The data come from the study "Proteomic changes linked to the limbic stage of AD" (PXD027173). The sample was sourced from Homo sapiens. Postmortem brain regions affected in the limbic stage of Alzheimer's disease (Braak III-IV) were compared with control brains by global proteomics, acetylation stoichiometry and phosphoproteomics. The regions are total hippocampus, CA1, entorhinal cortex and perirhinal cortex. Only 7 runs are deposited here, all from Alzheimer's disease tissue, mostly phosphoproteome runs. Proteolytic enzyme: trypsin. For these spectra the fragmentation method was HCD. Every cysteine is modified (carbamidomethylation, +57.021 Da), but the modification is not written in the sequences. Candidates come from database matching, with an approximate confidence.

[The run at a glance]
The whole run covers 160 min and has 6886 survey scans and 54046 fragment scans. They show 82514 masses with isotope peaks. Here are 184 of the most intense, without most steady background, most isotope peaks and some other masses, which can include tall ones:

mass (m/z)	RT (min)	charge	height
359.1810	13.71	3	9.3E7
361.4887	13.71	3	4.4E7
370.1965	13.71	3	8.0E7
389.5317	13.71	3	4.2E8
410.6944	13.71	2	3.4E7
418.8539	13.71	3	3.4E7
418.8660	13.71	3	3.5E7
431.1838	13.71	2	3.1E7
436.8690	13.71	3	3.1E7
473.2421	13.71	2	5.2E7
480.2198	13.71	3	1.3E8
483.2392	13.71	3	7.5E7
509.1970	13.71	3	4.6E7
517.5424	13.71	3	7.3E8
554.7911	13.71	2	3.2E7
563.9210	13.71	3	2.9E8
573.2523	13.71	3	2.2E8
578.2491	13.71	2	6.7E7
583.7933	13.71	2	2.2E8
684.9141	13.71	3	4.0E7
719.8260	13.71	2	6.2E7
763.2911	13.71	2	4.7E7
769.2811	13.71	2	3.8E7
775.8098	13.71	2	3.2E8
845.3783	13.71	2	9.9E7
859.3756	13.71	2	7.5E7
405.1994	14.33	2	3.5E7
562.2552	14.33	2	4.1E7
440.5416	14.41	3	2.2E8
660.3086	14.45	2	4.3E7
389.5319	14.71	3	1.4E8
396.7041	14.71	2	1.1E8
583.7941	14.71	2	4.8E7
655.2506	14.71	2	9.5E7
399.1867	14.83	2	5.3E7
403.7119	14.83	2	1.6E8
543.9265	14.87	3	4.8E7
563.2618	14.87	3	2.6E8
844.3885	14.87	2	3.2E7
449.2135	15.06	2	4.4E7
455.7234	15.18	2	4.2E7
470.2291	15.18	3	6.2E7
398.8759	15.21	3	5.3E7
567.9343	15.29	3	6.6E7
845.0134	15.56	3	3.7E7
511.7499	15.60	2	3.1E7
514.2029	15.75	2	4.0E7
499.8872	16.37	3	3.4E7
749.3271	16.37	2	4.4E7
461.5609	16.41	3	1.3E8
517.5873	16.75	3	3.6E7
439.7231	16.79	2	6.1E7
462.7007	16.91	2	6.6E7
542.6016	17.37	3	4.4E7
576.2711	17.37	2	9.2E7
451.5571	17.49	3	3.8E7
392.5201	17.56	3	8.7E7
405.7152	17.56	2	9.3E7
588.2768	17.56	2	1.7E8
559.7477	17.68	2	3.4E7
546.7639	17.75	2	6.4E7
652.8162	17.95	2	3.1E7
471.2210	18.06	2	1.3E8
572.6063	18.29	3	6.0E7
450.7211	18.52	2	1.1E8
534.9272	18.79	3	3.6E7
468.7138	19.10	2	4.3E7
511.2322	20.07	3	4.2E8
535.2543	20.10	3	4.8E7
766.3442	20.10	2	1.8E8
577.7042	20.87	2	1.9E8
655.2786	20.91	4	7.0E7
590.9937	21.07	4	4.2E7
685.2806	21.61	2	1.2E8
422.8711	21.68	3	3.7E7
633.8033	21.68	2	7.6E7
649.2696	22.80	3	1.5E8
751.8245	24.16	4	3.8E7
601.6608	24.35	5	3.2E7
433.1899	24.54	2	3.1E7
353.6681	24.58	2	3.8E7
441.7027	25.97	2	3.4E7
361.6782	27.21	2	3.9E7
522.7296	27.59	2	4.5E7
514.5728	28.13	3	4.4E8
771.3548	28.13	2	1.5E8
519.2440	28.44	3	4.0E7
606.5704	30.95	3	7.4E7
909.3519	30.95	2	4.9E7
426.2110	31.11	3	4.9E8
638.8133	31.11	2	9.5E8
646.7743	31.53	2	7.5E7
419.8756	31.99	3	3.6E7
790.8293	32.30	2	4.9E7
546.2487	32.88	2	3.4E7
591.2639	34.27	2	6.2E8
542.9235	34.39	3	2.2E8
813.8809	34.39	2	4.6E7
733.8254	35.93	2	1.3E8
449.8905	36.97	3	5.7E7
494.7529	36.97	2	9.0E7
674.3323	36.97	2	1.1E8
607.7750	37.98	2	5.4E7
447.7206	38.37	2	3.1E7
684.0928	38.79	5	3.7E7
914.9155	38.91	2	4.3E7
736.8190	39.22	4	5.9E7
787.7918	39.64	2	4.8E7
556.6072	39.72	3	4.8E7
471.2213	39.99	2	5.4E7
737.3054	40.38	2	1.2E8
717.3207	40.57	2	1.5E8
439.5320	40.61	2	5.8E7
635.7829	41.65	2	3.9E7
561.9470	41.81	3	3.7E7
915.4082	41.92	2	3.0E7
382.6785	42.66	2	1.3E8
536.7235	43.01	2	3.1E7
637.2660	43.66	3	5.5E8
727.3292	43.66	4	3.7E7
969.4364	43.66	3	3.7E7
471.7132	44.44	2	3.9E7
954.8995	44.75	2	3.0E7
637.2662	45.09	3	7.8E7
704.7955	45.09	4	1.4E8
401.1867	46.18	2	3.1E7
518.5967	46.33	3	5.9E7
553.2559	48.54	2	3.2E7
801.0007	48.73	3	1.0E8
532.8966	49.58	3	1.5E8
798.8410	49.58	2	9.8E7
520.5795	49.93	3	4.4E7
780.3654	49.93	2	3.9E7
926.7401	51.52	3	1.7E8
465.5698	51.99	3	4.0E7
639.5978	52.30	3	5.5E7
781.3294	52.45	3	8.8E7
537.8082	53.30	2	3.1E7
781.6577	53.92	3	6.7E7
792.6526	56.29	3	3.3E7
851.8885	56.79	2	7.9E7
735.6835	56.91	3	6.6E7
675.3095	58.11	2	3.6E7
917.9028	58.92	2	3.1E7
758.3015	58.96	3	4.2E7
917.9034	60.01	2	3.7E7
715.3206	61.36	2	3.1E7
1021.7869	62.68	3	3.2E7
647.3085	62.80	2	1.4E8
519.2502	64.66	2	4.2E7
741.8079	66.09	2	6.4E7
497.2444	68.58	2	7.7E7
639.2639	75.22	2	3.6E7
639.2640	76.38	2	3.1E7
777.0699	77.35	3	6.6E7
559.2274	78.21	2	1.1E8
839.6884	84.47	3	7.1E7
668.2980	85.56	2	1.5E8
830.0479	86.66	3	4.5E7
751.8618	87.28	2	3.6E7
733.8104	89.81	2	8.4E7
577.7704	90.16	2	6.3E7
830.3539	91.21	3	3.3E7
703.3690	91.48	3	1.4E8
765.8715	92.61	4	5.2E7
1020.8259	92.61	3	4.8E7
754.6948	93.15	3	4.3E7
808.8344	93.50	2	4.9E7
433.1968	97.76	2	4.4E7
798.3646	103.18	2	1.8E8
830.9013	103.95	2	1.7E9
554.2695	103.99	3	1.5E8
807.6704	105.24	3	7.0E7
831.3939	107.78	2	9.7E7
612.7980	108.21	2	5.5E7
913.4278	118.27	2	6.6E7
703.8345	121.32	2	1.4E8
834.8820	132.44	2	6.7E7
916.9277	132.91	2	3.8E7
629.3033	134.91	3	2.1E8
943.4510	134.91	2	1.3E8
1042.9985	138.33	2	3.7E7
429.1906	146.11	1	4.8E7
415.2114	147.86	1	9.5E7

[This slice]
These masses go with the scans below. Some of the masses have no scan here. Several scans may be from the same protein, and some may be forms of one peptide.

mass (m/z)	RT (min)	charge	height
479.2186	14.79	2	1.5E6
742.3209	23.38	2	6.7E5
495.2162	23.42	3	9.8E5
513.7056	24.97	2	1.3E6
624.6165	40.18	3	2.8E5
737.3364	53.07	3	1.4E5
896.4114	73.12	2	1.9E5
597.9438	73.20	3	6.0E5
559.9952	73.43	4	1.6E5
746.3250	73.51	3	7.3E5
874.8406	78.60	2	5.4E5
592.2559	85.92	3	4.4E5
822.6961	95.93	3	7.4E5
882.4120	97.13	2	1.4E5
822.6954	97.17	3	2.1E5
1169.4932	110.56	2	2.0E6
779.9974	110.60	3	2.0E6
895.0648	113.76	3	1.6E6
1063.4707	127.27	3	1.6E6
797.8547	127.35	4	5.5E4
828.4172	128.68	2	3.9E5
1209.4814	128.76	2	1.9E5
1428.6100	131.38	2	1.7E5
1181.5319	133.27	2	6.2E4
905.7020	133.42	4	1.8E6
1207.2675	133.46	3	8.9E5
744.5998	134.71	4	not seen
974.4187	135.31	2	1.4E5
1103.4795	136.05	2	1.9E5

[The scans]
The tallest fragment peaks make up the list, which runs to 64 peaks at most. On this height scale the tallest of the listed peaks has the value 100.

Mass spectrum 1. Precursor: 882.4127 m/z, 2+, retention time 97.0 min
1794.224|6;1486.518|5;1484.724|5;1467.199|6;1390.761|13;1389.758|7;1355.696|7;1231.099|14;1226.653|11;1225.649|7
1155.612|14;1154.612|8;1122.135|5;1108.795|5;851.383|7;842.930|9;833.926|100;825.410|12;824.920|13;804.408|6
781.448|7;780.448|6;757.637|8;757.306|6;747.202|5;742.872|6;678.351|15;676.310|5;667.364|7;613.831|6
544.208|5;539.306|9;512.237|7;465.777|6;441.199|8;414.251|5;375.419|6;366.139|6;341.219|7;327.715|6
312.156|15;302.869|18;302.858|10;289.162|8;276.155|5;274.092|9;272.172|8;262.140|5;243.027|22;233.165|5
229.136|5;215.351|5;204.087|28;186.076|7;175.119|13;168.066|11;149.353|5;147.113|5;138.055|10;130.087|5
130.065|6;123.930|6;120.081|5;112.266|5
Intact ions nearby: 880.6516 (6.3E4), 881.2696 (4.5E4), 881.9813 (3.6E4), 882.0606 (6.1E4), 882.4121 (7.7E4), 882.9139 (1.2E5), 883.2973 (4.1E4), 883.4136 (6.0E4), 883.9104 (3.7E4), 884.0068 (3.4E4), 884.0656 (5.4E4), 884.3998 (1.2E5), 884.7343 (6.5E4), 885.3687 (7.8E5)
Peptide call: S[+79.9663]IEEACLTLQHLNR - probable
From: Microtubule-associated protein 1A (MAP1A, P78559)
Annotation: 175.12 is y1, 289.16 is y2, 312.16 is b3-H3PO4, 441.20 is b4-H3PO4, 512.24 is b5-H3PO4, 539.31 is y4, 667.36 is y5, 780.45 is y6, 1154.61 is y9, 1225.65 is y10, 1226.65 is y10 13C

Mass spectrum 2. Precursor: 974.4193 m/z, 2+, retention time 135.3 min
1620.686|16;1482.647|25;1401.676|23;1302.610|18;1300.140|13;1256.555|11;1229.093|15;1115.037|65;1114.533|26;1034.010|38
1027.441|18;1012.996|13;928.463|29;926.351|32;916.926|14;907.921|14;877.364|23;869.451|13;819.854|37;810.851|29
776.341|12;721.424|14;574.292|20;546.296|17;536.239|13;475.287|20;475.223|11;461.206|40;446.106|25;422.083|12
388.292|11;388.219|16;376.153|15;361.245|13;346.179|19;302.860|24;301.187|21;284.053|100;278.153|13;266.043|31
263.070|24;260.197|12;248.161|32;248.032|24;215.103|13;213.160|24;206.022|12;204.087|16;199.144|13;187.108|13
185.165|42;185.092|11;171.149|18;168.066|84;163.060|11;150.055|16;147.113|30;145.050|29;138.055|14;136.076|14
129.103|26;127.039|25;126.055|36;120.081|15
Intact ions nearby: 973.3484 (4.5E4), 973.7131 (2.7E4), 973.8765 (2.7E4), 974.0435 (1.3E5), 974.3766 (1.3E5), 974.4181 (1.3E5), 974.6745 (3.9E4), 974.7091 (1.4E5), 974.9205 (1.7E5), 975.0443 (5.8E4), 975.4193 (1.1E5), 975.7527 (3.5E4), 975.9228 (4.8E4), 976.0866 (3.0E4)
Peptide call: VLSS[+79.9663]PEDLTQDFEEMK - uncertain; else VLS[+79.9663]SPEDLTQDFEEMK - outside chance
These differ only in where the modification sits.
From: Microtubule-associated protein 1A (MAP1A, P78559), if the peptide is right
Annotation under the best match: 120.08 is imm(F), 129.10 is y1-H2O, 147.11 is y1, 185.17 is a2, 213.16 is b2, 278.15 is y2, 536.24 is y4, 1027.44 is y8

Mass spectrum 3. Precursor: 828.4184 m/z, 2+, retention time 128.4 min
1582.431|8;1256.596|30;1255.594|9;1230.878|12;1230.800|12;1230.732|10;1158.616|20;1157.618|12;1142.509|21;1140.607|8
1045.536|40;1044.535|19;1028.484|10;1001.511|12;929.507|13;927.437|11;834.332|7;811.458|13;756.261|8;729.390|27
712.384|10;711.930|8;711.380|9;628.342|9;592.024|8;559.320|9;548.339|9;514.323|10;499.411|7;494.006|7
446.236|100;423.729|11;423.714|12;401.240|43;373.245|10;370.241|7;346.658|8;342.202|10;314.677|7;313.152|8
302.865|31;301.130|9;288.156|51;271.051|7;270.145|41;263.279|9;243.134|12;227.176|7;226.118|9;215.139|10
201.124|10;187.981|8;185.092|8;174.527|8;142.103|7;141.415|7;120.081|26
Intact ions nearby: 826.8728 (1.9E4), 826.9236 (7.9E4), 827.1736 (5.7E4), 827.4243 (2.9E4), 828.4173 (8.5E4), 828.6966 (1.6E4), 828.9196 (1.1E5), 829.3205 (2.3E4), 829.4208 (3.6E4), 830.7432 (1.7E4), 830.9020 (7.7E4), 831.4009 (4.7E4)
Peptide call: SSLLLDTVTS[+79.9663]IPSSR - probable; else SSLLLDTVT[+79.9663]SIPSSR - outside chance
These differ only in where the modification sits.
From: Microtubule-associated protein 1A (MAP1A, P78559)
Annotation under the best match: 185.09 is int(PS), 201.12 is int(SL), 227.18 is int(LL), 270.15 is b3-H2O, 288.16 is b3, 342.20 is int(LLD), 373.25 is a4, 401.24 is b4, 446.24 is y4, 514.32 is b5, 559.32 is y5, 628.34 is y6-H3PO4, 712.38 is b7-H2O, 729.39 is y7-H3PO4, 811.46 is b8-H2O, 929.51 is y9-H3PO4, 1044.54 is y10-H3PO4, 1142.51 is y10, 1157.62 is y11-H3PO4, 1255.59 is y11

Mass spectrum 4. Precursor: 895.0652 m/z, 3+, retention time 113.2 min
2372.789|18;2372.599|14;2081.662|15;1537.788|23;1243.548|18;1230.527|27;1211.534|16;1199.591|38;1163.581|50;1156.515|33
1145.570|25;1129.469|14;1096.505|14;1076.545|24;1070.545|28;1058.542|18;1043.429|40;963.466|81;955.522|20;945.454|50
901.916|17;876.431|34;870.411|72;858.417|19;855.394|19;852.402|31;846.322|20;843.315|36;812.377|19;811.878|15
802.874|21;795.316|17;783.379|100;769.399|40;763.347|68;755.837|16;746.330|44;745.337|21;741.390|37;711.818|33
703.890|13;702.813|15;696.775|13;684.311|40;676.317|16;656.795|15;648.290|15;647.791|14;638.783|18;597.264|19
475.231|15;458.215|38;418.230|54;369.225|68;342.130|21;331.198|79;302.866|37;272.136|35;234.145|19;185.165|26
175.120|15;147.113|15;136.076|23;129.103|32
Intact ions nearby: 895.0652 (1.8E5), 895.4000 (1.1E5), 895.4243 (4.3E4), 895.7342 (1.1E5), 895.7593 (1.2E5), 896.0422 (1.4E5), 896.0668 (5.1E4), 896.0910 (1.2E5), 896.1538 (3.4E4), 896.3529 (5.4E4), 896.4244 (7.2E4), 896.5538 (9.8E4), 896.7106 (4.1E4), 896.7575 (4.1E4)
Peptide call: DRWPEVSPEDT[+79.9663]QSLSLSEESPSK - probable
From: Microtubule-associated protein 1A (MAP1A, P78559)
Annotation: 129.10 is y1-H2O, 147.11 is y1, 234.15 is y2, 272.14 is b2, 331.20 is y3, 342.13 is int(PED), 418.23 is y4, 458.22 is b3, 475.23 is b8-H2O 2+, 597.26 is b10-H2O 2+, 647.79 is b11-H3PO4 2+, 648.29 is b11-H3PO4 2+ 13C, 676.32 is y6, 684.31 is b5, 696.78 is b11 2+, 711.82 is b12-H3PO4 2+, 745.34 is y7-H2O, 763.35 is y7, 783.38 is b6, 795.32 is b13-H2O 2+, 811.88 is b14-H3PO4 2+, 812.38 is b14-H3PO4 2+ 13C, 852.40 is b7-H2O, 855.39 is b15-H3PO4 2+, 858.42 is y8-H2O, 870.41 is b7, 876.43 is y8, 901.92 is y17-H3PO4 2+, 945.45 is y9-H2O, 963.47 is y9, 1058.54 is y10-H2O, 1076.55 is y10, 1096.51 is b9, 1145.57 is y11-H2O, 1163.58 is y11, 1211.53 is b10

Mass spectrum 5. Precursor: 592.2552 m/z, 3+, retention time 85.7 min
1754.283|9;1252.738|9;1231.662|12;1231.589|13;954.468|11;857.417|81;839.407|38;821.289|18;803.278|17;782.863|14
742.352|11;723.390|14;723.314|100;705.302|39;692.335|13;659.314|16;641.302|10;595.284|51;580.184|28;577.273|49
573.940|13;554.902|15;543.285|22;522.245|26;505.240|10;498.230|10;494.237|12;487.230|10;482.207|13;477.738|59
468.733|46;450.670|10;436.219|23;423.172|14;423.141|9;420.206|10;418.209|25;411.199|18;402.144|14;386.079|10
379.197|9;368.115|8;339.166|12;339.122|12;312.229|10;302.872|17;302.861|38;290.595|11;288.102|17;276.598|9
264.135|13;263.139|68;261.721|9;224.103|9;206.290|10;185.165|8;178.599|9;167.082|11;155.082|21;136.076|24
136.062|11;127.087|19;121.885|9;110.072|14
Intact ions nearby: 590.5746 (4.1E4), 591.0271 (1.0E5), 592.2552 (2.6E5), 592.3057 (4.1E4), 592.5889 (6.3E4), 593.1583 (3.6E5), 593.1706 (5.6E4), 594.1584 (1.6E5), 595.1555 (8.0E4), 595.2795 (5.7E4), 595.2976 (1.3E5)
Peptide call: M[+15.9949]AS[+79.9663]PPPSGPPSATHTPF - probable
From: Microtubule-associated protein 1A (MAP1A, P78559)
Annotation: 110.07 is imm(H), 155.08 is b2-CH4SO, 263.14 is y2, 288.10 is b3-H3PO4, 339.17 is int(PPSG), 379.20 is int(PPPS), 386.08 is b3, 411.20 is int(ATHT), 420.21 is y8-H2O 2+, 436.22 is int(PPPSG), 468.73 is y9-H2O 2+, 477.74 is y9 2+, 482.21 is b5-H3PO4, 494.24 is int(PSATH), 580.18 is b5, 595.28 is int(PSATHT), 723.31 is b8-H3PO4, 742.35 is y7-H2O, 803.28 is b8-H2O, 821.29 is b8, 839.41 is y8-H2O, 857.42 is y8, 954.47 is y9

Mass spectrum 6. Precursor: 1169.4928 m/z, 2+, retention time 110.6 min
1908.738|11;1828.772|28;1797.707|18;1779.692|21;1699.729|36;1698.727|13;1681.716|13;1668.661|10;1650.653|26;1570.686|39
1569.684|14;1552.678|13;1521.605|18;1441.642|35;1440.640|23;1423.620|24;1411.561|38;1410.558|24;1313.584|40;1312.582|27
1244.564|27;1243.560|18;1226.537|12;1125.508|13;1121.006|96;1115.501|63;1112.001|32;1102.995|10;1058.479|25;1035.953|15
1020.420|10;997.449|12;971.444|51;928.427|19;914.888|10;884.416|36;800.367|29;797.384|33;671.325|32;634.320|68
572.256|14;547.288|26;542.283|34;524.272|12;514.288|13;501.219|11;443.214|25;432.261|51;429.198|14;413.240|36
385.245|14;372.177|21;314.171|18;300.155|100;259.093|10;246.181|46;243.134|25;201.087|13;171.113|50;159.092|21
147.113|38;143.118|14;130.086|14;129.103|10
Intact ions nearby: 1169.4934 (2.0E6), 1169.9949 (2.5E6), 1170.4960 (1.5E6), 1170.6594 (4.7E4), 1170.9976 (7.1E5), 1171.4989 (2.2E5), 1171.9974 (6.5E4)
Peptide call: VAELEEEQS[+79.9663]QGSSSYSDWVK - secure
From: Microtubule-associated protein 1A (MAP1A, P78559)
Annotation: 129.10 is y1-H2O, 130.09 is y1-NH3, 143.12 is a2, 147.11 is y1, 159.09 is imm(W), 171.11 is b2, 201.09 is int(AE), 243.13 is int(EL), 246.18 is y2, 259.09 is int(EE), 300.16 is b3, 314.17 is int(AEL), 372.18 is int(ELE), 385.25 is a4, 413.24 is b4, 432.26 is y3, 443.21 is int(AELE), 501.22 is int(ELEE), 514.29 is a5, 524.27 is b5-H2O, 542.28 is b5, 547.29 is y4, 634.32 is y5, 671.33 is b6, 797.38 is y6, 800.37 is b7, 884.42 is y7, 928.43 is b8, 971.44 is y8, 997.45 is b9-H3PO4, 1058.48 is y9, 1115.50 is y10, 1125.51 is b10-H3PO4, 1226.54 is y11-NH3, 1243.56 is y11, 1244.56 is y11 13C, 1312.58 is y12-H3PO4, 1313.58 is y12-H3PO4 13C, 1410.56 is y12, 1411.56 is y12 13C, 1440.64 is y13-H3PO4, 1441.64 is y13-H3PO4 13C, 1569.68 is y14-H3PO4, 1698.73 is y15-H3PO4

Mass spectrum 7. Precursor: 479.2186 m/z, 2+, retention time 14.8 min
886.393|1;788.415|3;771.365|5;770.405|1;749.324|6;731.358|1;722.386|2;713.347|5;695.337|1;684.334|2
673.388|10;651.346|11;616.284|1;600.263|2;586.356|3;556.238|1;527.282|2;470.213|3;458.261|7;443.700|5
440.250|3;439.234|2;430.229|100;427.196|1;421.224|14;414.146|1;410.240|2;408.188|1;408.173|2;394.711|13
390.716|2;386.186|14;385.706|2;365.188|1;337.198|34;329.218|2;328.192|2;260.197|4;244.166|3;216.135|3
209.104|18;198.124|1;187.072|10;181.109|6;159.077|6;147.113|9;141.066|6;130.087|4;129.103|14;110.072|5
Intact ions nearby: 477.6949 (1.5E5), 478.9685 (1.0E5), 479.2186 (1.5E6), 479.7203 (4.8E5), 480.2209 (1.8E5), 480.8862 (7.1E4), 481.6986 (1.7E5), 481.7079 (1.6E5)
Peptide call: ADSKES[+79.9663]LK - secure
From: Microtubule-associated protein 1A (MAP1A, P78559)
Annotation: 129.10 is y1-H2O, 130.09 is y1-NH3, 147.11 is y1, 159.08 is a2, 187.07 is b2, 198.12 is int(SK-H2O), 216.14 is int(SK), 260.20 is y2, 329.22 is y3-H3PO4, 337.20 is y6-H3PO4 2+, 386.19 is y6 2+, 394.71 is y7-H3PO4 2+, 427.20 is y3, 430.23 is p-H3PO4 2+, 443.70 is y7 2+, 458.26 is y4-H3PO4, 470.21 is p-H2O 2+, 556.24 is y4, 586.36 is y5-H3PO4, 600.26 is b6-H3PO4, 673.39 is y6-H3PO4, 684.33 is y5, 713.35 is b7-H3PO4, 771.37 is y6, 788.42 is y7-H3PO4, 886.39 is y7

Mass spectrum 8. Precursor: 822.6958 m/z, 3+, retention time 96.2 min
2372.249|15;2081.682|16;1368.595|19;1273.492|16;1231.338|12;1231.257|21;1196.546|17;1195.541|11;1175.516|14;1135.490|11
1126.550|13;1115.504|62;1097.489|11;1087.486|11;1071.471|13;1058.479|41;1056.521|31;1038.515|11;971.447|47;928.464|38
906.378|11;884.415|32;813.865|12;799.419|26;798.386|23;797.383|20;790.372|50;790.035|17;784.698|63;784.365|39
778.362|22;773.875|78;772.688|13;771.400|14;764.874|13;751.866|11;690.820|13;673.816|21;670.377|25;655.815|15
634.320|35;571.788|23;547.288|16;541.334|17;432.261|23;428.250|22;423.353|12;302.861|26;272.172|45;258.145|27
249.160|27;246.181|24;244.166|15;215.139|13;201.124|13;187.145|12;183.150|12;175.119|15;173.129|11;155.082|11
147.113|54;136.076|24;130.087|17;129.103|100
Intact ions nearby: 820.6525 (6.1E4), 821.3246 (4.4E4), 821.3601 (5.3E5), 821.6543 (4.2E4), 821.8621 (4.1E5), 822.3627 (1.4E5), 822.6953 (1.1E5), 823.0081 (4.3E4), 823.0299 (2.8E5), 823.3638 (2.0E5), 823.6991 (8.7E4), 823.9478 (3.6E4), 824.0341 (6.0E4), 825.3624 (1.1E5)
Relative to scan 6, the neutral mass is about 128.09 Da heavier. Shared peaks include that scan's y3, y4, y5, y6, y7, y8, y9 and y10. Shifted by that mass: that scan's b3 to 428.25 (b4 here), b4 to 541.33 (b5 here), b5 to 670.38 (b6 here), b6 to 799.42 (b7 here), b7 to 928.46 (b8 here).
Peptide call: KVAELEEEQS[+79.9663]QGSSSYSDWVK - secure
From: Microtubule-associated protein 1A (MAP1A, P78559)
Annotation: 129.10 is y1-H2O, 130.09 is y1-NH3, 136.08 is imm(Y), 147.11 is y1, 246.18 is y2, 428.25 is b4, 432.26 is y3, 541.33 is b5, 547.29 is y4, 634.32 is y5, 655.82 is b12-H3PO4 2+, 670.38 is b6, 790.04 is p-H3PO4 3+, 797.38 is y6, 799.42 is b7, 884.42 is y7, 928.46 is b8, 971.45 is y8, 1038.52 is b9-H2O, 1056.52 is b9, 1058.48 is y9, 1097.49 is y10-H2O, 1115.50 is y10

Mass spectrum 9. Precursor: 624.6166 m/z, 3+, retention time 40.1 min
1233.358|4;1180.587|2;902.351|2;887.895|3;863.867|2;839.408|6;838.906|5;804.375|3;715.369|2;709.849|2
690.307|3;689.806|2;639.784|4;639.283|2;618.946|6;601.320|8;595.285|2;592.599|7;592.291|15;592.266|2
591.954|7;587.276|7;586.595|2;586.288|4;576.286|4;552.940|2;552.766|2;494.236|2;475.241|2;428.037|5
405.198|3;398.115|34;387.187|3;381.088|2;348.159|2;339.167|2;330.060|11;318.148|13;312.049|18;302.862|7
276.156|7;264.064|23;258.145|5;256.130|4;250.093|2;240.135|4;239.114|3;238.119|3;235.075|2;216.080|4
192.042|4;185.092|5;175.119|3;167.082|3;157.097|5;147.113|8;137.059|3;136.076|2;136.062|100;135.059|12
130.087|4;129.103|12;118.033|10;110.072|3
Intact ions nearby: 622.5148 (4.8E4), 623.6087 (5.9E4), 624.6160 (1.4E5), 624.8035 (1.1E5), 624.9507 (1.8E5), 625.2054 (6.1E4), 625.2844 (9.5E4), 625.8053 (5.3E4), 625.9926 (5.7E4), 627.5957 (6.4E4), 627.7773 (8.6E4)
Peptide call: PSATHTPFHQS[+79.9663]PVEEK - secure
From: Microtubule-associated protein 1A (MAP1A, P78559)
Annotation: 110.07 is imm(H), 129.10 is y1-H2O, 130.09 is y1-NH3, 147.11 is y1, 157.10 is a2, 167.08 is b2-H2O, 185.09 is b2, 238.12 is b3-H2O, 256.13 is b3, 258.15 is y2-H2O, 276.16 is y2, 339.17 is b4-H2O, 387.19 is y3-H2O, 405.20 is y3, 494.24 is b5, 552.77 is b10 2+, 587.28 is b11-H3PO4 2+, 591.95 is p-H3PO4 3+, 592.27 is y15 3+, 595.29 is b6, 601.32 is y5, 618.95 is p-NH3 3+, 639.28 is y10 2+, 689.81 is y11 2+, 690.31 is y11 2+ 13C, 838.91 is y15-H3PO4 2+, 839.41 is b8, 887.90 is y15 2+

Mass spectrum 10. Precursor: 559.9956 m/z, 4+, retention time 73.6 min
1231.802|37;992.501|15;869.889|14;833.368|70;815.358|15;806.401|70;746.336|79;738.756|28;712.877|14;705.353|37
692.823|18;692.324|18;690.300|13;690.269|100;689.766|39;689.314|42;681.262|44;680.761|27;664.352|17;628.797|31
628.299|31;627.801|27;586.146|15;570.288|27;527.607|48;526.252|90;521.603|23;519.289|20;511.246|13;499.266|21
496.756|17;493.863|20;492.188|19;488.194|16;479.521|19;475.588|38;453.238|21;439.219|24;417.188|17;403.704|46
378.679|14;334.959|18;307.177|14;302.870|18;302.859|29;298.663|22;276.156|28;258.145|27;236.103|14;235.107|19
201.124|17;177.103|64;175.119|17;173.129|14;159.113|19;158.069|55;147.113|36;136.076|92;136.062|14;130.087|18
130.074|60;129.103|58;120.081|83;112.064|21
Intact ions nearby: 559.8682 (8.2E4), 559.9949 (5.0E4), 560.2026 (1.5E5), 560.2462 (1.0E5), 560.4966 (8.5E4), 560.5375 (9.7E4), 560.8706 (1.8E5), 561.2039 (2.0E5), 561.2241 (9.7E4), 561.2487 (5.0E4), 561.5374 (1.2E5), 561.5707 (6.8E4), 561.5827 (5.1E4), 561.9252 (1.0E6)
Peptide call: GFKS[+79.9663]PPCEDFSVTGESEKR - secure
From: Microtubule-associated protein 1A (MAP1A, P78559)
Annotation: 120.08 is imm(F), 175.12 is y1, 177.10 is a2, 258.15 is int(VTG), 298.66 is b6-H3PO4 2+, 378.68 is b7-H3PO4 2+, 403.70 is y7 2+, 453.24 is y8 2+, 492.19 is b8 2+, 496.76 is y9 2+, 499.27 is b5-H3PO4, 519.29 is y4, 570.29 is y10 2+, 627.80 is y11 2+, 628.30 is y11 2+ 13C, 628.80 is y11 2+ 13C2, 692.32 is y12 2+, 692.82 is y12 2+ 13C, 705.35 is y6, 746.34 is b14-H3PO4 2+, 806.40 is y7, 992.50 is y9

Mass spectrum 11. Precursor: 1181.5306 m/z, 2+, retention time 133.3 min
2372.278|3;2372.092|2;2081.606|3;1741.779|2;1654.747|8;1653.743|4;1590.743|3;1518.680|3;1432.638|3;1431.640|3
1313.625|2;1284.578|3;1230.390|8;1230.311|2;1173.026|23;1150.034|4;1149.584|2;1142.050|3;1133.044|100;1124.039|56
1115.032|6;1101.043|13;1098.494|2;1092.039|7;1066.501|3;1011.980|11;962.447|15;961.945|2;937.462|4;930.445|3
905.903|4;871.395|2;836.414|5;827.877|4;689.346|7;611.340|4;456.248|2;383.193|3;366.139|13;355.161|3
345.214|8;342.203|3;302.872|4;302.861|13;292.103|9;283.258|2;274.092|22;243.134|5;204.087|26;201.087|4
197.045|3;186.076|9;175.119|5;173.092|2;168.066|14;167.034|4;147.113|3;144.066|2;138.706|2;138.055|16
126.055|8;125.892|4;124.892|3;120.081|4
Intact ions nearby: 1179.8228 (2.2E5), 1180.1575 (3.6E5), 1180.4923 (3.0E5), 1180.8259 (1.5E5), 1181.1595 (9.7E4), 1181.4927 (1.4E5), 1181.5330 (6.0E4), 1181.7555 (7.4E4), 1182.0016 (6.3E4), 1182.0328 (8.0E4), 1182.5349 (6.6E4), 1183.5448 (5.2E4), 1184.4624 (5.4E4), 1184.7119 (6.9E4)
Peptide call: ELVLSS[+79.9663]PEDLTQDFEEM[+15.9949]KR - uncertain; else ELVLS[+79.9663]SPEDLTQDFEEM[+15.9949]KR - outside chance
These differ only in where the modification sits.
From: Microtubule-associated protein 1A (MAP1A, P78559)
Annotation under the best match: 120.08 is imm(F), 175.12 is y1, 243.13 is b2, 342.20 is b3, 611.34 is b6-H3PO4, 961.95 is y16-H3PO4 2+, 1098.49 is y8, 1173.03 is p-NH3 2+, 1653.74 is y13

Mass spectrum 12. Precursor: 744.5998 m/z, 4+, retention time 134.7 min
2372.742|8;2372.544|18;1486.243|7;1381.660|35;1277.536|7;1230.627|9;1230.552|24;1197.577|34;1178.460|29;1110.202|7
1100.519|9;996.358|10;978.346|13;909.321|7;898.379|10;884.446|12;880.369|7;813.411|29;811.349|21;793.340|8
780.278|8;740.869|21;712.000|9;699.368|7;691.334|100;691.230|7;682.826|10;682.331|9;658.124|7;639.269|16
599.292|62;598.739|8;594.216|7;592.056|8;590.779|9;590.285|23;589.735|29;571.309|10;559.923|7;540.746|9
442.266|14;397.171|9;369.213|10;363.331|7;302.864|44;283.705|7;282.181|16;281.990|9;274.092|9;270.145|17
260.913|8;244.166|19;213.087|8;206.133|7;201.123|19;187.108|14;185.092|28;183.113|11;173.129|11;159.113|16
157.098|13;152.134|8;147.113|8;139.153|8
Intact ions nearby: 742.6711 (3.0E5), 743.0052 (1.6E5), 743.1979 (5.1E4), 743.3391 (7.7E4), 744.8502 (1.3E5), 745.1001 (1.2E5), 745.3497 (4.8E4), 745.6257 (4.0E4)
Peptide call: SLS[+79.9663]PEDAESLSVLSVPSPDTANQEPTPK - secure
From: Microtubule-associated protein 1A (MAP1A, P78559)
Annotation: 147.11 is y1, 157.10 is int(PS-CO), 159.11 is int(SV-CO), 173.13 is a2, 183.11 is b2-H2O, 185.09 is int(PS), 187.11 is int(SV), 201.12 is b2, 213.09 is int(PD), 244.17 is y2, 270.15 is b3-H3PO4, 397.17 is int(PSPD), 442.27 is y4, 571.31 is y5, 590.29 is y11-H2O 2+, 590.78 is y11-NH3 2+, 594.22 is b5, 599.29 is y11 2+, 682.83 is y13-NH3 2+, 691.23 is b6-H2O, 691.33 is y13 2+, 699.37 is y6, 740.87 is y14 2+, 780.28 is b7, 811.35 is b8-H3PO4, 813.41 is y7, 884.45 is y8, 898.38 is b9-H3PO4, 909.32 is b8, 978.35 is b9-H2O, 996.36 is b9, 1100.52 is y10, 1178.46 is b11-H2O, 1197.58 is y11, 1277.54 is b12-H2O, 1381.66 is y13

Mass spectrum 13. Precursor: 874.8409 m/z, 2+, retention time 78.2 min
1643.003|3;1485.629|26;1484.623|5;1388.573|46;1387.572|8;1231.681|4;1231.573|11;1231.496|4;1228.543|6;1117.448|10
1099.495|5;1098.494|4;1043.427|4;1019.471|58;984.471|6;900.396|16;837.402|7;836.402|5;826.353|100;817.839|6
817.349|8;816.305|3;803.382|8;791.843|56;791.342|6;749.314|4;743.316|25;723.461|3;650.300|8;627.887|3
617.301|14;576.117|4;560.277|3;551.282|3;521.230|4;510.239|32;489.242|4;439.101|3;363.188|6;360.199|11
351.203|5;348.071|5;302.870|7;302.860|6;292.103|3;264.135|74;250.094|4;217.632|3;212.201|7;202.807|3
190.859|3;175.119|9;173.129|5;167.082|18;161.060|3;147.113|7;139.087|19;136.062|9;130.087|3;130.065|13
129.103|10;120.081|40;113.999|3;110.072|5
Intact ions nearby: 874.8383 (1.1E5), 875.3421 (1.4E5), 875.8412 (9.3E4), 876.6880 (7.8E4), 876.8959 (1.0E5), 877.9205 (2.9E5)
Peptide call: S[+79.9663]PPCEDFSVTGESEK - secure
From: Microtubule-associated protein 1A (MAP1A, P78559)
Annotation: 120.08 is imm(F), 129.10 is y1-H2O, 130.09 is y1-NH3, 147.11 is y1, 167.08 is b2-H3PO4, 264.14 is b3-H3PO4, 363.19 is y3, 650.30 is y6, 791.34 is y14 2+, 836.40 is y8, 1098.49 is y10, 1099.50 is y10 13C, 1387.57 is y12, 1484.62 is y13

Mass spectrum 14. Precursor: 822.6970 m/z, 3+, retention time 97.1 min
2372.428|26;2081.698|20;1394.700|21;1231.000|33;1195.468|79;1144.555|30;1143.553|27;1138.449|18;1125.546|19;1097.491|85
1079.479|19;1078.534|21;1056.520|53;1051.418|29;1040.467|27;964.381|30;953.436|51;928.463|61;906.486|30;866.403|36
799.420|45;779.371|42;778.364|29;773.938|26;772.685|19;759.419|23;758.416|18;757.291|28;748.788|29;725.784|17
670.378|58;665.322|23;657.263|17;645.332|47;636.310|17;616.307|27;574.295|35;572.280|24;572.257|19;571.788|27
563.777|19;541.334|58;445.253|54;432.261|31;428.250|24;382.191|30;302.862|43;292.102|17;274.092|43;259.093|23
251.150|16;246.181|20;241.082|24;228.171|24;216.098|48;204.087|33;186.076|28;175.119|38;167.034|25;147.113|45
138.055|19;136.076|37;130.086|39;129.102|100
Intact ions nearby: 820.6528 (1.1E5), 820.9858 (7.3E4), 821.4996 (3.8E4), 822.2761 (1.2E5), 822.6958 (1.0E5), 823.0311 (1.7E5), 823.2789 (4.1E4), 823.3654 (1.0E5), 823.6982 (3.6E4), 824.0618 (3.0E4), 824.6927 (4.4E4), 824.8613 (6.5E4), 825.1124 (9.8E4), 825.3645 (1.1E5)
Same precursor as scan 8. A modification may sit on another residue here, which would move the fragments between the two sites. Shared peaks include scan 8's b5, b6, b7, b8, b9, y1, y2 and y3.
Peptide call: KVAELEEEQSQGSSSYS[+79.9663]DWVK - secure
From: Microtubule-associated protein 1A (MAP1A, P78559)
Annotation: 129.10 is y1-H2O, 130.09 is y1-NH3, 136.08 is imm(Y), 147.11 is y1, 216.10 is int(QS), 228.17 is b2, 241.08 is int(EE-H2O), 246.18 is y2, 259.09 is int(EE), 428.25 is b4, 432.26 is y3, 541.33 is b5, 572.28 is b10 2+, 616.31 is y5-H3PO4, 636.31 is b11 2+, 670.38 is b6, 779.37 is y6-H3PO4, 799.42 is b7, 866.40 is y7-H3PO4, 928.46 is b8, 953.44 is y8-H3PO4, 964.38 is y7, 1040.47 is y9-H3PO4, 1051.42 is y8, 1056.52 is b9, 1097.49 is y10-H3PO4, 1125.55 is b10-H2O, 1138.45 is y9, 1143.55 is b10, 1144.56 is b10 13C, 1195.47 is y10

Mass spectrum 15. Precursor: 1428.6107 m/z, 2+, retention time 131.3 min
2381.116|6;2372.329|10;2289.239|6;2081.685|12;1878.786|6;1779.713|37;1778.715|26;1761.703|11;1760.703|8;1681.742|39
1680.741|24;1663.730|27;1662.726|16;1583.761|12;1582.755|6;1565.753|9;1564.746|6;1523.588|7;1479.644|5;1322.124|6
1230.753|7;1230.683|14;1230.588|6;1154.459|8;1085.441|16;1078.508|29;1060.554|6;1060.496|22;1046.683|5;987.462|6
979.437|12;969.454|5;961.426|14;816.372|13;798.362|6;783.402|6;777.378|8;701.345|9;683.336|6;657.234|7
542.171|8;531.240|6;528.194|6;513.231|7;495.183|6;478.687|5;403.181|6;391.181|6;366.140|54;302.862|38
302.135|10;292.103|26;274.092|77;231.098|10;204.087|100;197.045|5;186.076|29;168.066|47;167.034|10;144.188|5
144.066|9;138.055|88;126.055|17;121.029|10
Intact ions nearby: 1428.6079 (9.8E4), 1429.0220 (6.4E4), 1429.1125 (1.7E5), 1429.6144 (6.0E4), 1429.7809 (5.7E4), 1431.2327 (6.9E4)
Peptide call: TEATQGLDYVPSAGTIS[+79.9663]PTSS[+79.9663]LEEDK - uncertain; else TEATQGLDYVPSAGTIS[+79.9663]PTS[+79.9663]SLEEDK - outside chance
These differ only in where the modification sits.
From: Microtubule-associated protein 1A (MAP1A, P78559), if the peptide is right
Annotation under the best match: 231.10 is b2, 302.14 is b3, 391.18 is y3, 403.18 is b4, 513.23 is b5-H2O, 531.24 is b5, 683.34 is b7-H2O, 701.35 is b7, 798.36 is b8-H2O, 816.37 is b8, 961.43 is b9-H2O, 979.44 is b9, 987.46 is y9-H3PO4, 1060.50 is b10-H2O, 1078.51 is b10, 1085.44 is y9, 1154.46 is y10-H3PO4, 1523.59 is y13, 1680.74 is y16-H3PO4, 1681.74 is y16-H3PO4 13C, 1760.70 is y16-H2O, 1761.70 is y16-H2O 13C, 1778.72 is y16, 1779.71 is y16 13C

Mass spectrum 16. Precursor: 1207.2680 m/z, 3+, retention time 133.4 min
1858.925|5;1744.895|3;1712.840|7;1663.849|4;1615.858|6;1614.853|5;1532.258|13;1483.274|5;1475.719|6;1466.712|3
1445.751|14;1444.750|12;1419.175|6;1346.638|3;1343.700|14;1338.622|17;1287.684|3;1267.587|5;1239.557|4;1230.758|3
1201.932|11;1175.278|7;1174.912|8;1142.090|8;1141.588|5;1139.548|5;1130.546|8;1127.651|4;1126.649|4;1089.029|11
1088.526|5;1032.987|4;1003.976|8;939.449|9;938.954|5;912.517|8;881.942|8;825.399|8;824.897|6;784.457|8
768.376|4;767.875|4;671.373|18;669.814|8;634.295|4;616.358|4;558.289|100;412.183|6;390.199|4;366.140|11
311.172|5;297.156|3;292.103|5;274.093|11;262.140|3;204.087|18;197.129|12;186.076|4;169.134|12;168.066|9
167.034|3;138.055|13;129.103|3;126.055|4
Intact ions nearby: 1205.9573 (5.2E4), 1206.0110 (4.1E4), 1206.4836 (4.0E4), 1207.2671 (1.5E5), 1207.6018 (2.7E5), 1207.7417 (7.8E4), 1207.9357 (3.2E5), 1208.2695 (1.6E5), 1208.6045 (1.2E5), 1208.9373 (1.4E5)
Peptide call: VPPPRS[+79.9663]PQAQEAPVNIDEGLTGCTIQLLPAQDK - secure
From: Microtubule-associated protein 1A (MAP1A, P78559)
Annotation: 129.10 is y1-H2O, 169.13 is a2, 197.13 is b2, 262.14 is y2, 297.16 is int(PQA), 311.17 is int(PVN), 390.20 is y3, 412.18 is int(PAQD), 558.29 is y5, 616.36 is b6-H3PO4, 634.30 is b11 2+, 669.81 is b12 2+, 671.37 is y6, 767.88 is b14 2+, 768.38 is b14 2+ 13C, 784.46 is y7, 824.90 is b15 2+, 825.40 is b15 2+ 13C, 912.52 is y8, 938.95 is b17 2+, 939.45 is b8, 1088.53 is b20 2+, 1089.03 is b20 2+ 13C, 1126.65 is y10, 1127.65 is y10 13C, 1130.55 is b21-NH3 2+, 1141.59 is y21 2+, 1142.09 is y21 2+ 13C, 1267.59 is b11, 1338.62 is b12, 1343.70 is y12, 1444.75 is y13, 1445.75 is y13 13C, 1466.71 is b27-NH3 2+, 1614.85 is y15, 1615.86 is y15 13C, 1858.93 is y17

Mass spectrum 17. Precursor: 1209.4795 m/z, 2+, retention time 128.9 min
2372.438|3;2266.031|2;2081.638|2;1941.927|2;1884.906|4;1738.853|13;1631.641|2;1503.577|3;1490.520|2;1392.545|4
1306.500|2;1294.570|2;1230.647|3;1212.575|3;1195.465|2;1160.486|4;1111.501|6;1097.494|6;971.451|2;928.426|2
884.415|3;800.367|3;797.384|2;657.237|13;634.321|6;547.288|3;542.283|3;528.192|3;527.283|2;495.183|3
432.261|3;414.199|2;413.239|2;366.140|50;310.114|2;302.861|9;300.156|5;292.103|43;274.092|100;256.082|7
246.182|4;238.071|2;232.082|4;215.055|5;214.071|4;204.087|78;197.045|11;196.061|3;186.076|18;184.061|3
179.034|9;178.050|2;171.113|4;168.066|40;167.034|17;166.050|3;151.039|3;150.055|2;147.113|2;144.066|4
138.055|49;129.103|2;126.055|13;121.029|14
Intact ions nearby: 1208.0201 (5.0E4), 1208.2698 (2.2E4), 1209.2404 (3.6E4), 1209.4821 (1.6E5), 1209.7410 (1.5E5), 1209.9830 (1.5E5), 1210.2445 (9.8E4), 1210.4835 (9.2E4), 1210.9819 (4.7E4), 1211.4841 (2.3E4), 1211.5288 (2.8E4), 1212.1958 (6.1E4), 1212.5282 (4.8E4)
Against scan 6, this peptide measures about 79.97 Da heavier. The peaks in common include scan 6's y1, y2, y3, y4, y5, y6, y7 and y8. Shifted by that mass: scan 6's y10 to 1195.47, y12 to 1490.52.
Peptide call: VAELEEEQS[+79.9663]QGS[+79.9663]SSYSDWVK - favoured; else VAELEEEQS[+79.9663]QGSS[+79.9663]SYSDWVK - outside chance
These differ only in where the modification sits.
From: Microtubule-associated protein 1A (MAP1A, P78559)
Annotation under the best match: 129.10 is y1-H2O, 147.11 is y1, 171.11 is b2, 246.18 is y2, 300.16 is b3, 413.24 is b4, 432.26 is y3, 542.28 is b5, 547.29 is y4, 634.32 is y5, 797.38 is y6, 800.37 is b7, 884.42 is y7, 928.43 is b8, 971.45 is y8, 1097.49 is y10-H3PO4, 1160.49 is p-H3PO4 2+, 1195.47 is y10, 1306.50 is y11-NH3, 1392.55 is y12-H3PO4, 1490.52 is y12

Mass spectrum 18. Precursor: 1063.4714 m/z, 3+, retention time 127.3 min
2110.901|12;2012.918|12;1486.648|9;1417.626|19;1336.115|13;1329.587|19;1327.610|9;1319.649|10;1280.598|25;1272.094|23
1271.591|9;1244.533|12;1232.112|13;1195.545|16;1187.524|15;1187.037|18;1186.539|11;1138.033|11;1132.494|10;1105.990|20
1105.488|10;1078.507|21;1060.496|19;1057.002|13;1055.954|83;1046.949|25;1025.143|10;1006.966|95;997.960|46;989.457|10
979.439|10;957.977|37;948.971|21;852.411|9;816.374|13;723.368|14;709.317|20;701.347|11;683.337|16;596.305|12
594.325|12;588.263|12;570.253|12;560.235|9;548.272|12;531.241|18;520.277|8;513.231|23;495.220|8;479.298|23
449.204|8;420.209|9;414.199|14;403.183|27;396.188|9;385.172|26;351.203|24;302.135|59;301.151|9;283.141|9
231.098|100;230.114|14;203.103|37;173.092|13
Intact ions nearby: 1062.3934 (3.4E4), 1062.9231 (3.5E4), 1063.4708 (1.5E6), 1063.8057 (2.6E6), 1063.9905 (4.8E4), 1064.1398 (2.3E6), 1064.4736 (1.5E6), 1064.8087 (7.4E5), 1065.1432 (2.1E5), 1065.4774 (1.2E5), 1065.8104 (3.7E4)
Peptide call: TEATQGLDYVPSAGTIS[+79.9663]PTSS[+79.9663]LEEDKGFK - probable; else TEATQGLDYVPSAGTIS[+79.9663]PTS[+79.9663]SLEEDKGFK - outside chance
These differ only in where the modification sits.
From: Microtubule-associated protein 1A (MAP1A, P78559)
Annotation under the best match: 173.09 is int(AT), 203.10 is a2, 230.11 is int(TQ), 231.10 is b2, 283.14 is int(ATQ-H2O), 301.15 is int(ATQ), 302.14 is b3, 351.20 is y3, 385.17 is b4-H2O, 403.18 is b4, 414.20 is int(QGLD), 449.20 is int(GLDY), 479.30 is y4, 513.23 is b5-H2O, 531.24 is b5, 570.25 is b6-H2O, 588.26 is b6, 594.33 is y5, 683.34 is b7-H2O, 701.35 is b7, 709.32 is y12 2+, 723.37 is y6, 816.37 is b8, 852.41 is y7, 979.44 is b9, 1006.97 is y19-H3PO4 2+, 1046.95 is y19-H2O 2+, 1055.95 is y19 2+, 1060.50 is b10-H2O, 1078.51 is b10, 1105.49 is y20 2+, 1105.99 is y20 2+ 13C, 1132.49 is y9, 1138.03 is y21-H3PO4 2+, 1195.55 is y22-H3PO4 2+, 1244.53 is y22 2+, 1280.60 is y24-H3PO4 2+, 1319.65 is y12-H3PO4, 1329.59 is y24 2+, 1417.63 is y12, 1486.65 is y13-H3PO4, 2012.92 is y19-H3PO4, 2110.90 is y19

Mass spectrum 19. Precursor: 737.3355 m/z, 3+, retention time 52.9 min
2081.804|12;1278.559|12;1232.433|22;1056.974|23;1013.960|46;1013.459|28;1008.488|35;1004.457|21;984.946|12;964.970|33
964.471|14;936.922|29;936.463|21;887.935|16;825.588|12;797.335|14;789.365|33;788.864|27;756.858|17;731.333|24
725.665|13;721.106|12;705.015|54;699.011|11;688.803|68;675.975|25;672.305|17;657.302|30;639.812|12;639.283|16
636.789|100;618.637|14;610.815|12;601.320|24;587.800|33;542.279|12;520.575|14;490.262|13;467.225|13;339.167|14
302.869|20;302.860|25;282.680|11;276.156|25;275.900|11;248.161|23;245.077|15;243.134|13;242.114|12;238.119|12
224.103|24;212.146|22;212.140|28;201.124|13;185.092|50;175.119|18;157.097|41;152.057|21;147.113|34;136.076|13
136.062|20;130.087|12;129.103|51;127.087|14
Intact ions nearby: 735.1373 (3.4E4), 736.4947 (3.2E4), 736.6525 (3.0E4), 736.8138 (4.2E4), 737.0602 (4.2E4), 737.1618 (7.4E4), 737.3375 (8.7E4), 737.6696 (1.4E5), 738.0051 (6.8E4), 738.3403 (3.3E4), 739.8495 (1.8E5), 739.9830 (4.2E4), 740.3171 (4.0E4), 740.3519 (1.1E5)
Compared with scan 9, the neutral mass is about 338.16 Da heavier. The peaks in common include that scan's b2, y1, y2, y5 and y10 2+. Moved by the same mass, divided by the ion's charge: scan 9's y15 2+ to 1056.97 (y19 2+ here).
Peptide call: PSGPPSATHTPFHQS[+79.9663]PVEEK - probable
From: Microtubule-associated protein 1A (MAP1A, P78559)
Annotation: 129.10 is y1-H2O, 130.09 is y1-NH3, 147.11 is y1, 157.10 is a2, 185.09 is b2, 224.10 is b3-H2O, 242.11 is b3, 276.16 is y2, 339.17 is b4, 467.23 is b10 2+, 601.32 is y5, 639.28 is y10 2+, 675.98 is y18 3+, 731.33 is p-H2O 3+, 964.47 is y18-H3PO4 2+, 984.95 is y17 2+, 1004.46 is y18-H2O 2+, 1013.46 is y18 2+, 1013.96 is y18 2+ 13C, 1056.97 is y19 2+

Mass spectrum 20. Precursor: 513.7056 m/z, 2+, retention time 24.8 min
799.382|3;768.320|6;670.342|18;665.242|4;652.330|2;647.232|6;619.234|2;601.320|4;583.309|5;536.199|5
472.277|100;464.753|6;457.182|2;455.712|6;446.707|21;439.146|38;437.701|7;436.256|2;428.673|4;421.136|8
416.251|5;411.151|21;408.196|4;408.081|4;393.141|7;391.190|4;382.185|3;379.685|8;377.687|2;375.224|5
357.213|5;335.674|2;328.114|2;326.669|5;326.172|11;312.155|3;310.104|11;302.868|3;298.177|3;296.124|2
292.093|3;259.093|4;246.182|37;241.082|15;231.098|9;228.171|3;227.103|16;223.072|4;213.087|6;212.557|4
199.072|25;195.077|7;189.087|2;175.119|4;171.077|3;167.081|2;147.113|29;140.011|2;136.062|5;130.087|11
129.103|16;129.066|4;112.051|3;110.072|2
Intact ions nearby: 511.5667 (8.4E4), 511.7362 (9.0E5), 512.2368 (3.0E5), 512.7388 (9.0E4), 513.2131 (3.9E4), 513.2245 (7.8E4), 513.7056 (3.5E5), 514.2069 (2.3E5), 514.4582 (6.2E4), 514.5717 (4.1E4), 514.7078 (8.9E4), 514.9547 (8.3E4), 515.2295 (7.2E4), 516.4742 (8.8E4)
Peptide call: EES[+79.9663]EPEVK - secure
From: Microtubule-associated protein 1A (MAP1A, P78559)
Annotation: 129.10 is y1-H2O, 130.09 is y1-NH3, 147.11 is y1, 227.10 is int(EP), 228.17 is y2-H2O, 231.10 is a2, 241.08 is b2-H2O, 246.18 is y2, 259.09 is b2, 326.17 is int(PEV), 328.11 is b3-H3PO4, 335.67 is y6-H3PO4 2+, 357.21 is y3-H2O, 375.22 is y3, 408.08 is b3-H2O, 472.28 is y4, 583.31 is y5-H2O, 601.32 is y5, 670.34 is y6-H3PO4, 768.32 is y6, 799.38 is y7-H3PO4

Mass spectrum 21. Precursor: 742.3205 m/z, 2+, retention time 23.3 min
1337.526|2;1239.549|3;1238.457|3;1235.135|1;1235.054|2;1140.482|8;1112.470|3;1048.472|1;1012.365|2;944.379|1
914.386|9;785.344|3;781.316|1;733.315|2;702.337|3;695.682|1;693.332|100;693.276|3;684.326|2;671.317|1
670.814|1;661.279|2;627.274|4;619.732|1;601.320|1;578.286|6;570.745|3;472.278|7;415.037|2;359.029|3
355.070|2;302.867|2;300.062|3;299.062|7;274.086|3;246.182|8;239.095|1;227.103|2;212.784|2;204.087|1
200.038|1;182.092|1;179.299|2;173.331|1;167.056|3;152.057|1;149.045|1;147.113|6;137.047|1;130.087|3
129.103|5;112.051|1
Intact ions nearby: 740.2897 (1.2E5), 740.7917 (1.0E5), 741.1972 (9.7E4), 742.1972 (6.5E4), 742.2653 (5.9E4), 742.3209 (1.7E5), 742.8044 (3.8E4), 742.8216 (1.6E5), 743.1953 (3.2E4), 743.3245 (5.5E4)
Compared with scan 20, the neutral mass is about 457.23 Da heavier. The peaks in common include scan 20's y1, y2, y4 and y5.
Peptide call: TEAREES[+79.9663]EPEVK - probable
From: Microtubule-associated protein 1A (MAP1A, P78559)
Annotation: 129.10 is y1-H2O, 130.09 is y1-NH3, 147.11 is y1, 227.10 is int(EP), 246.18 is y2, 472.28 is y4, 570.75 is b10-H3PO4 2+, 578.29 is y10-H3PO4 2+, 601.32 is y5, 619.73 is b10 2+, 627.27 is y10 2+, 693.33 is p-H3PO4 2+, 733.32 is p-H2O 2+, 785.34 is b7-H3PO4, 914.39 is b8-H3PO4, 1012.37 is b8, 1140.48 is b10-H3PO4, 1238.46 is b10, 1239.55 is b11-H3PO4, 1337.53 is b11

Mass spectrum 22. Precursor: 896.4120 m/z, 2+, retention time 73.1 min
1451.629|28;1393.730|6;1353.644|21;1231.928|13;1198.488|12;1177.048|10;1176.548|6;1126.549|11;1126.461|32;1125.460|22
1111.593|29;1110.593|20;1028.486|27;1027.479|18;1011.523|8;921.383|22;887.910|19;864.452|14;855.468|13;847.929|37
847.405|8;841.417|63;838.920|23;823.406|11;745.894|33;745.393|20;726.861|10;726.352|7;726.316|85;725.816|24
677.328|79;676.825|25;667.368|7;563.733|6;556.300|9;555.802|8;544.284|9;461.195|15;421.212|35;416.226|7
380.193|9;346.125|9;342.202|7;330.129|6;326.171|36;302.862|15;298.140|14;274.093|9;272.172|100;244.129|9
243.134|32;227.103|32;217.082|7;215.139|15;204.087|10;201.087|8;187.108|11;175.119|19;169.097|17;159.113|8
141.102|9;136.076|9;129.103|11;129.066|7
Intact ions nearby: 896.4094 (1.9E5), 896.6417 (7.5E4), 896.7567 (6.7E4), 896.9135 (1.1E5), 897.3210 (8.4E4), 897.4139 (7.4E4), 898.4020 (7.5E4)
Peptide call: ELVPEVPEEQGS[+79.9663]KDR - probable
From: Microtubule-associated protein 1A (MAP1A, P78559)
Annotation: 175.12 is y1, 215.14 is a2, 243.13 is b2, 342.20 is b3, 544.28 is y5-H3PO4, 667.37 is b6, 676.83 is y12-H3PO4 2+, 725.82 is y12 2+, 1027.48 is y9-H3PO4, 1125.46 is y9, 1126.55 is y10-H3PO4

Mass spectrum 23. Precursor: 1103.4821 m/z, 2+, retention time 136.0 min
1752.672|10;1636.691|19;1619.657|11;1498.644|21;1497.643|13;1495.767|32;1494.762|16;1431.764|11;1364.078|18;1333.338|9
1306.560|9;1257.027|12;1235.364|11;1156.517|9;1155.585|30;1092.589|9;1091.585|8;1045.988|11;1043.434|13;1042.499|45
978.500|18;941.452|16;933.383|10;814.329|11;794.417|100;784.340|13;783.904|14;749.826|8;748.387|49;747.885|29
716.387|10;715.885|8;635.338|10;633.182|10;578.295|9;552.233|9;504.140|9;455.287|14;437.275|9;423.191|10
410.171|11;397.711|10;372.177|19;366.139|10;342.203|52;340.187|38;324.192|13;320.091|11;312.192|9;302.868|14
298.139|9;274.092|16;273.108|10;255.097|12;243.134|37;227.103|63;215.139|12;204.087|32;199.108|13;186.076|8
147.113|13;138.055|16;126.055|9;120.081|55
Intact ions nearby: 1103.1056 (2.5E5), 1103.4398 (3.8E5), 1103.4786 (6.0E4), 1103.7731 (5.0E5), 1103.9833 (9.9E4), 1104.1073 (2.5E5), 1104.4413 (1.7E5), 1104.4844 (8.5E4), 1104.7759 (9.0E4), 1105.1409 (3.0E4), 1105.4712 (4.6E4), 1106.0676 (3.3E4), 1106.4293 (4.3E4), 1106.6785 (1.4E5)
Peptide call: ELVLSS[+79.9663]PEDLTQDFEEM[+15.9949]K - favoured; else ELVLS[+79.9663]SPEDLTQDFEEM[+15.9949]K - outside chance
These differ only in where the modification sits.
From: Microtubule-associated protein 1A (MAP1A, P78559)
Annotation under the best match: 120.08 is imm(F), 147.11 is y1, 215.14 is a2, 243.13 is b2, 324.19 is b3-H2O, 342.20 is b3, 423.19 is y3, 437.28 is b4-H2O, 455.29 is b4, 552.23 is y4, 814.33 is y6, 1043.43 is y8, 1156.52 is y9, 1497.64 is y12, 1498.64 is y12 13C

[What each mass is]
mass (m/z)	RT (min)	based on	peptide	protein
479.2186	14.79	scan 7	ADSKES[+79.9663]LK	MAP1A
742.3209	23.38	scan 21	TEAREES[+79.9663]EPEVK	MAP1A
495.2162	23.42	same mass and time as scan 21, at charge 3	TEAREES[+79.9663]EPEVK	MAP1A
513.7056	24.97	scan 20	EES[+79.9663]EPEVK	MAP1A
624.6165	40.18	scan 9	PSATHTPFHQS[+79.9663]PVEEK	MAP1A
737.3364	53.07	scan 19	PSGPPSATHTPFHQS[+79.9663]PVEEK	MAP1A
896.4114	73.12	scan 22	ELVPEVPEEQGS[+79.9663]KDR	MAP1A
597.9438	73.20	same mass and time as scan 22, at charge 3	ELVPEVPEEQGS[+79.9663]KDR	MAP1A
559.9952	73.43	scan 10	GFKS[+79.9663]PPCEDFSVTGESEKR	MAP1A
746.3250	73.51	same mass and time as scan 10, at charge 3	GFKS[+79.9663]PPCEDFSVTGESEKR	MAP1A
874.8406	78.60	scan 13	S[+79.9663]PPCEDFSVTGESEK	MAP1A
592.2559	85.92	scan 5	M[+15.9949]AS[+79.9663]PPPSGPPSATHTPF	MAP1A
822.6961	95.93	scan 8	KVAELEEEQS[+79.9663]QGSSSYSDWVK	MAP1A
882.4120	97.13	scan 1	S[+79.9663]IEEACLTLQHLNR	MAP1A
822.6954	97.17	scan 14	KVAELEEEQSQGSSSYS[+79.9663]DWVK	MAP1A
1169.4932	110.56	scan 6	VAELEEEQS[+79.9663]QGSSSYSDWVK	MAP1A
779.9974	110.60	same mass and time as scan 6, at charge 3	VAELEEEQS[+79.9663]QGSSSYSDWVK	MAP1A
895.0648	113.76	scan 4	DRWPEVSPEDT[+79.9663]QSLSLSEESPSK	MAP1A
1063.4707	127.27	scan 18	TEATQGLDYVPSAGTIS[+79.9663]PTSS[+79.9663]LEEDKGFK (site uncertain)	MAP1A
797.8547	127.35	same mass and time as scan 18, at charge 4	TEATQGLDYVPSAGTIS[+79.9663]PTSS[+79.9663]LEEDKGFK (site uncertain)	MAP1A
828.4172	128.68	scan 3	SSLLLDTVTS[+79.9663]IPSSR (site uncertain)	MAP1A
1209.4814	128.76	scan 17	VAELEEEQS[+79.9663]QGS[+79.9663]SSYSDWVK (site uncertain)	MAP1A
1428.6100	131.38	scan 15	TEATQGLDYVPSAGTIS[+79.9663]PTSS[+79.9663]LEEDK (uncertain)	MAP1A, if the peptide is right
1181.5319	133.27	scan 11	ELVLSS[+79.9663]PEDLTQDFEEM[+15.9949]KR (site uncertain)	MAP1A
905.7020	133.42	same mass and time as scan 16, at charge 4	VPPPRS[+79.9663]PQAQEAPVNIDEGLTGCTIQLLPAQDK	MAP1A
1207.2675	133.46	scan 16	VPPPRS[+79.9663]PQAQEAPVNIDEGLTGCTIQLLPAQDK	MAP1A
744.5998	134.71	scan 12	SLS[+79.9663]PEDAESLSVLSVPSPDTANQEPTPK	MAP1A
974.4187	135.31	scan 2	VLSS[+79.9663]PEDLTQDFEEMK (uncertain)	MAP1A, if the peptide is right
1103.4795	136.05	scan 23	ELVLSS[+79.9663]PEDLTQDFEEM[+15.9949]K (site uncertain)	MAP1A

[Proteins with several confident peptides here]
- Scans 1, 3, 4, 5, 6, 7, 8, 9, 10, 11, 12, 13, 14, 16, 17, 18, 19, 20, 21, 22 and 23: 19 peptides of Microtubule-associated protein 1A (MAP1A, P78559). These scans cover residues 105-125, 155-168, 317-324, 522-540, 594-608, 638-649, 865-924, 994-1018, 1064-1096, 1144-1171 and 1184-1206 of its 2803 residues. Scans 2 and 15 may belong here too.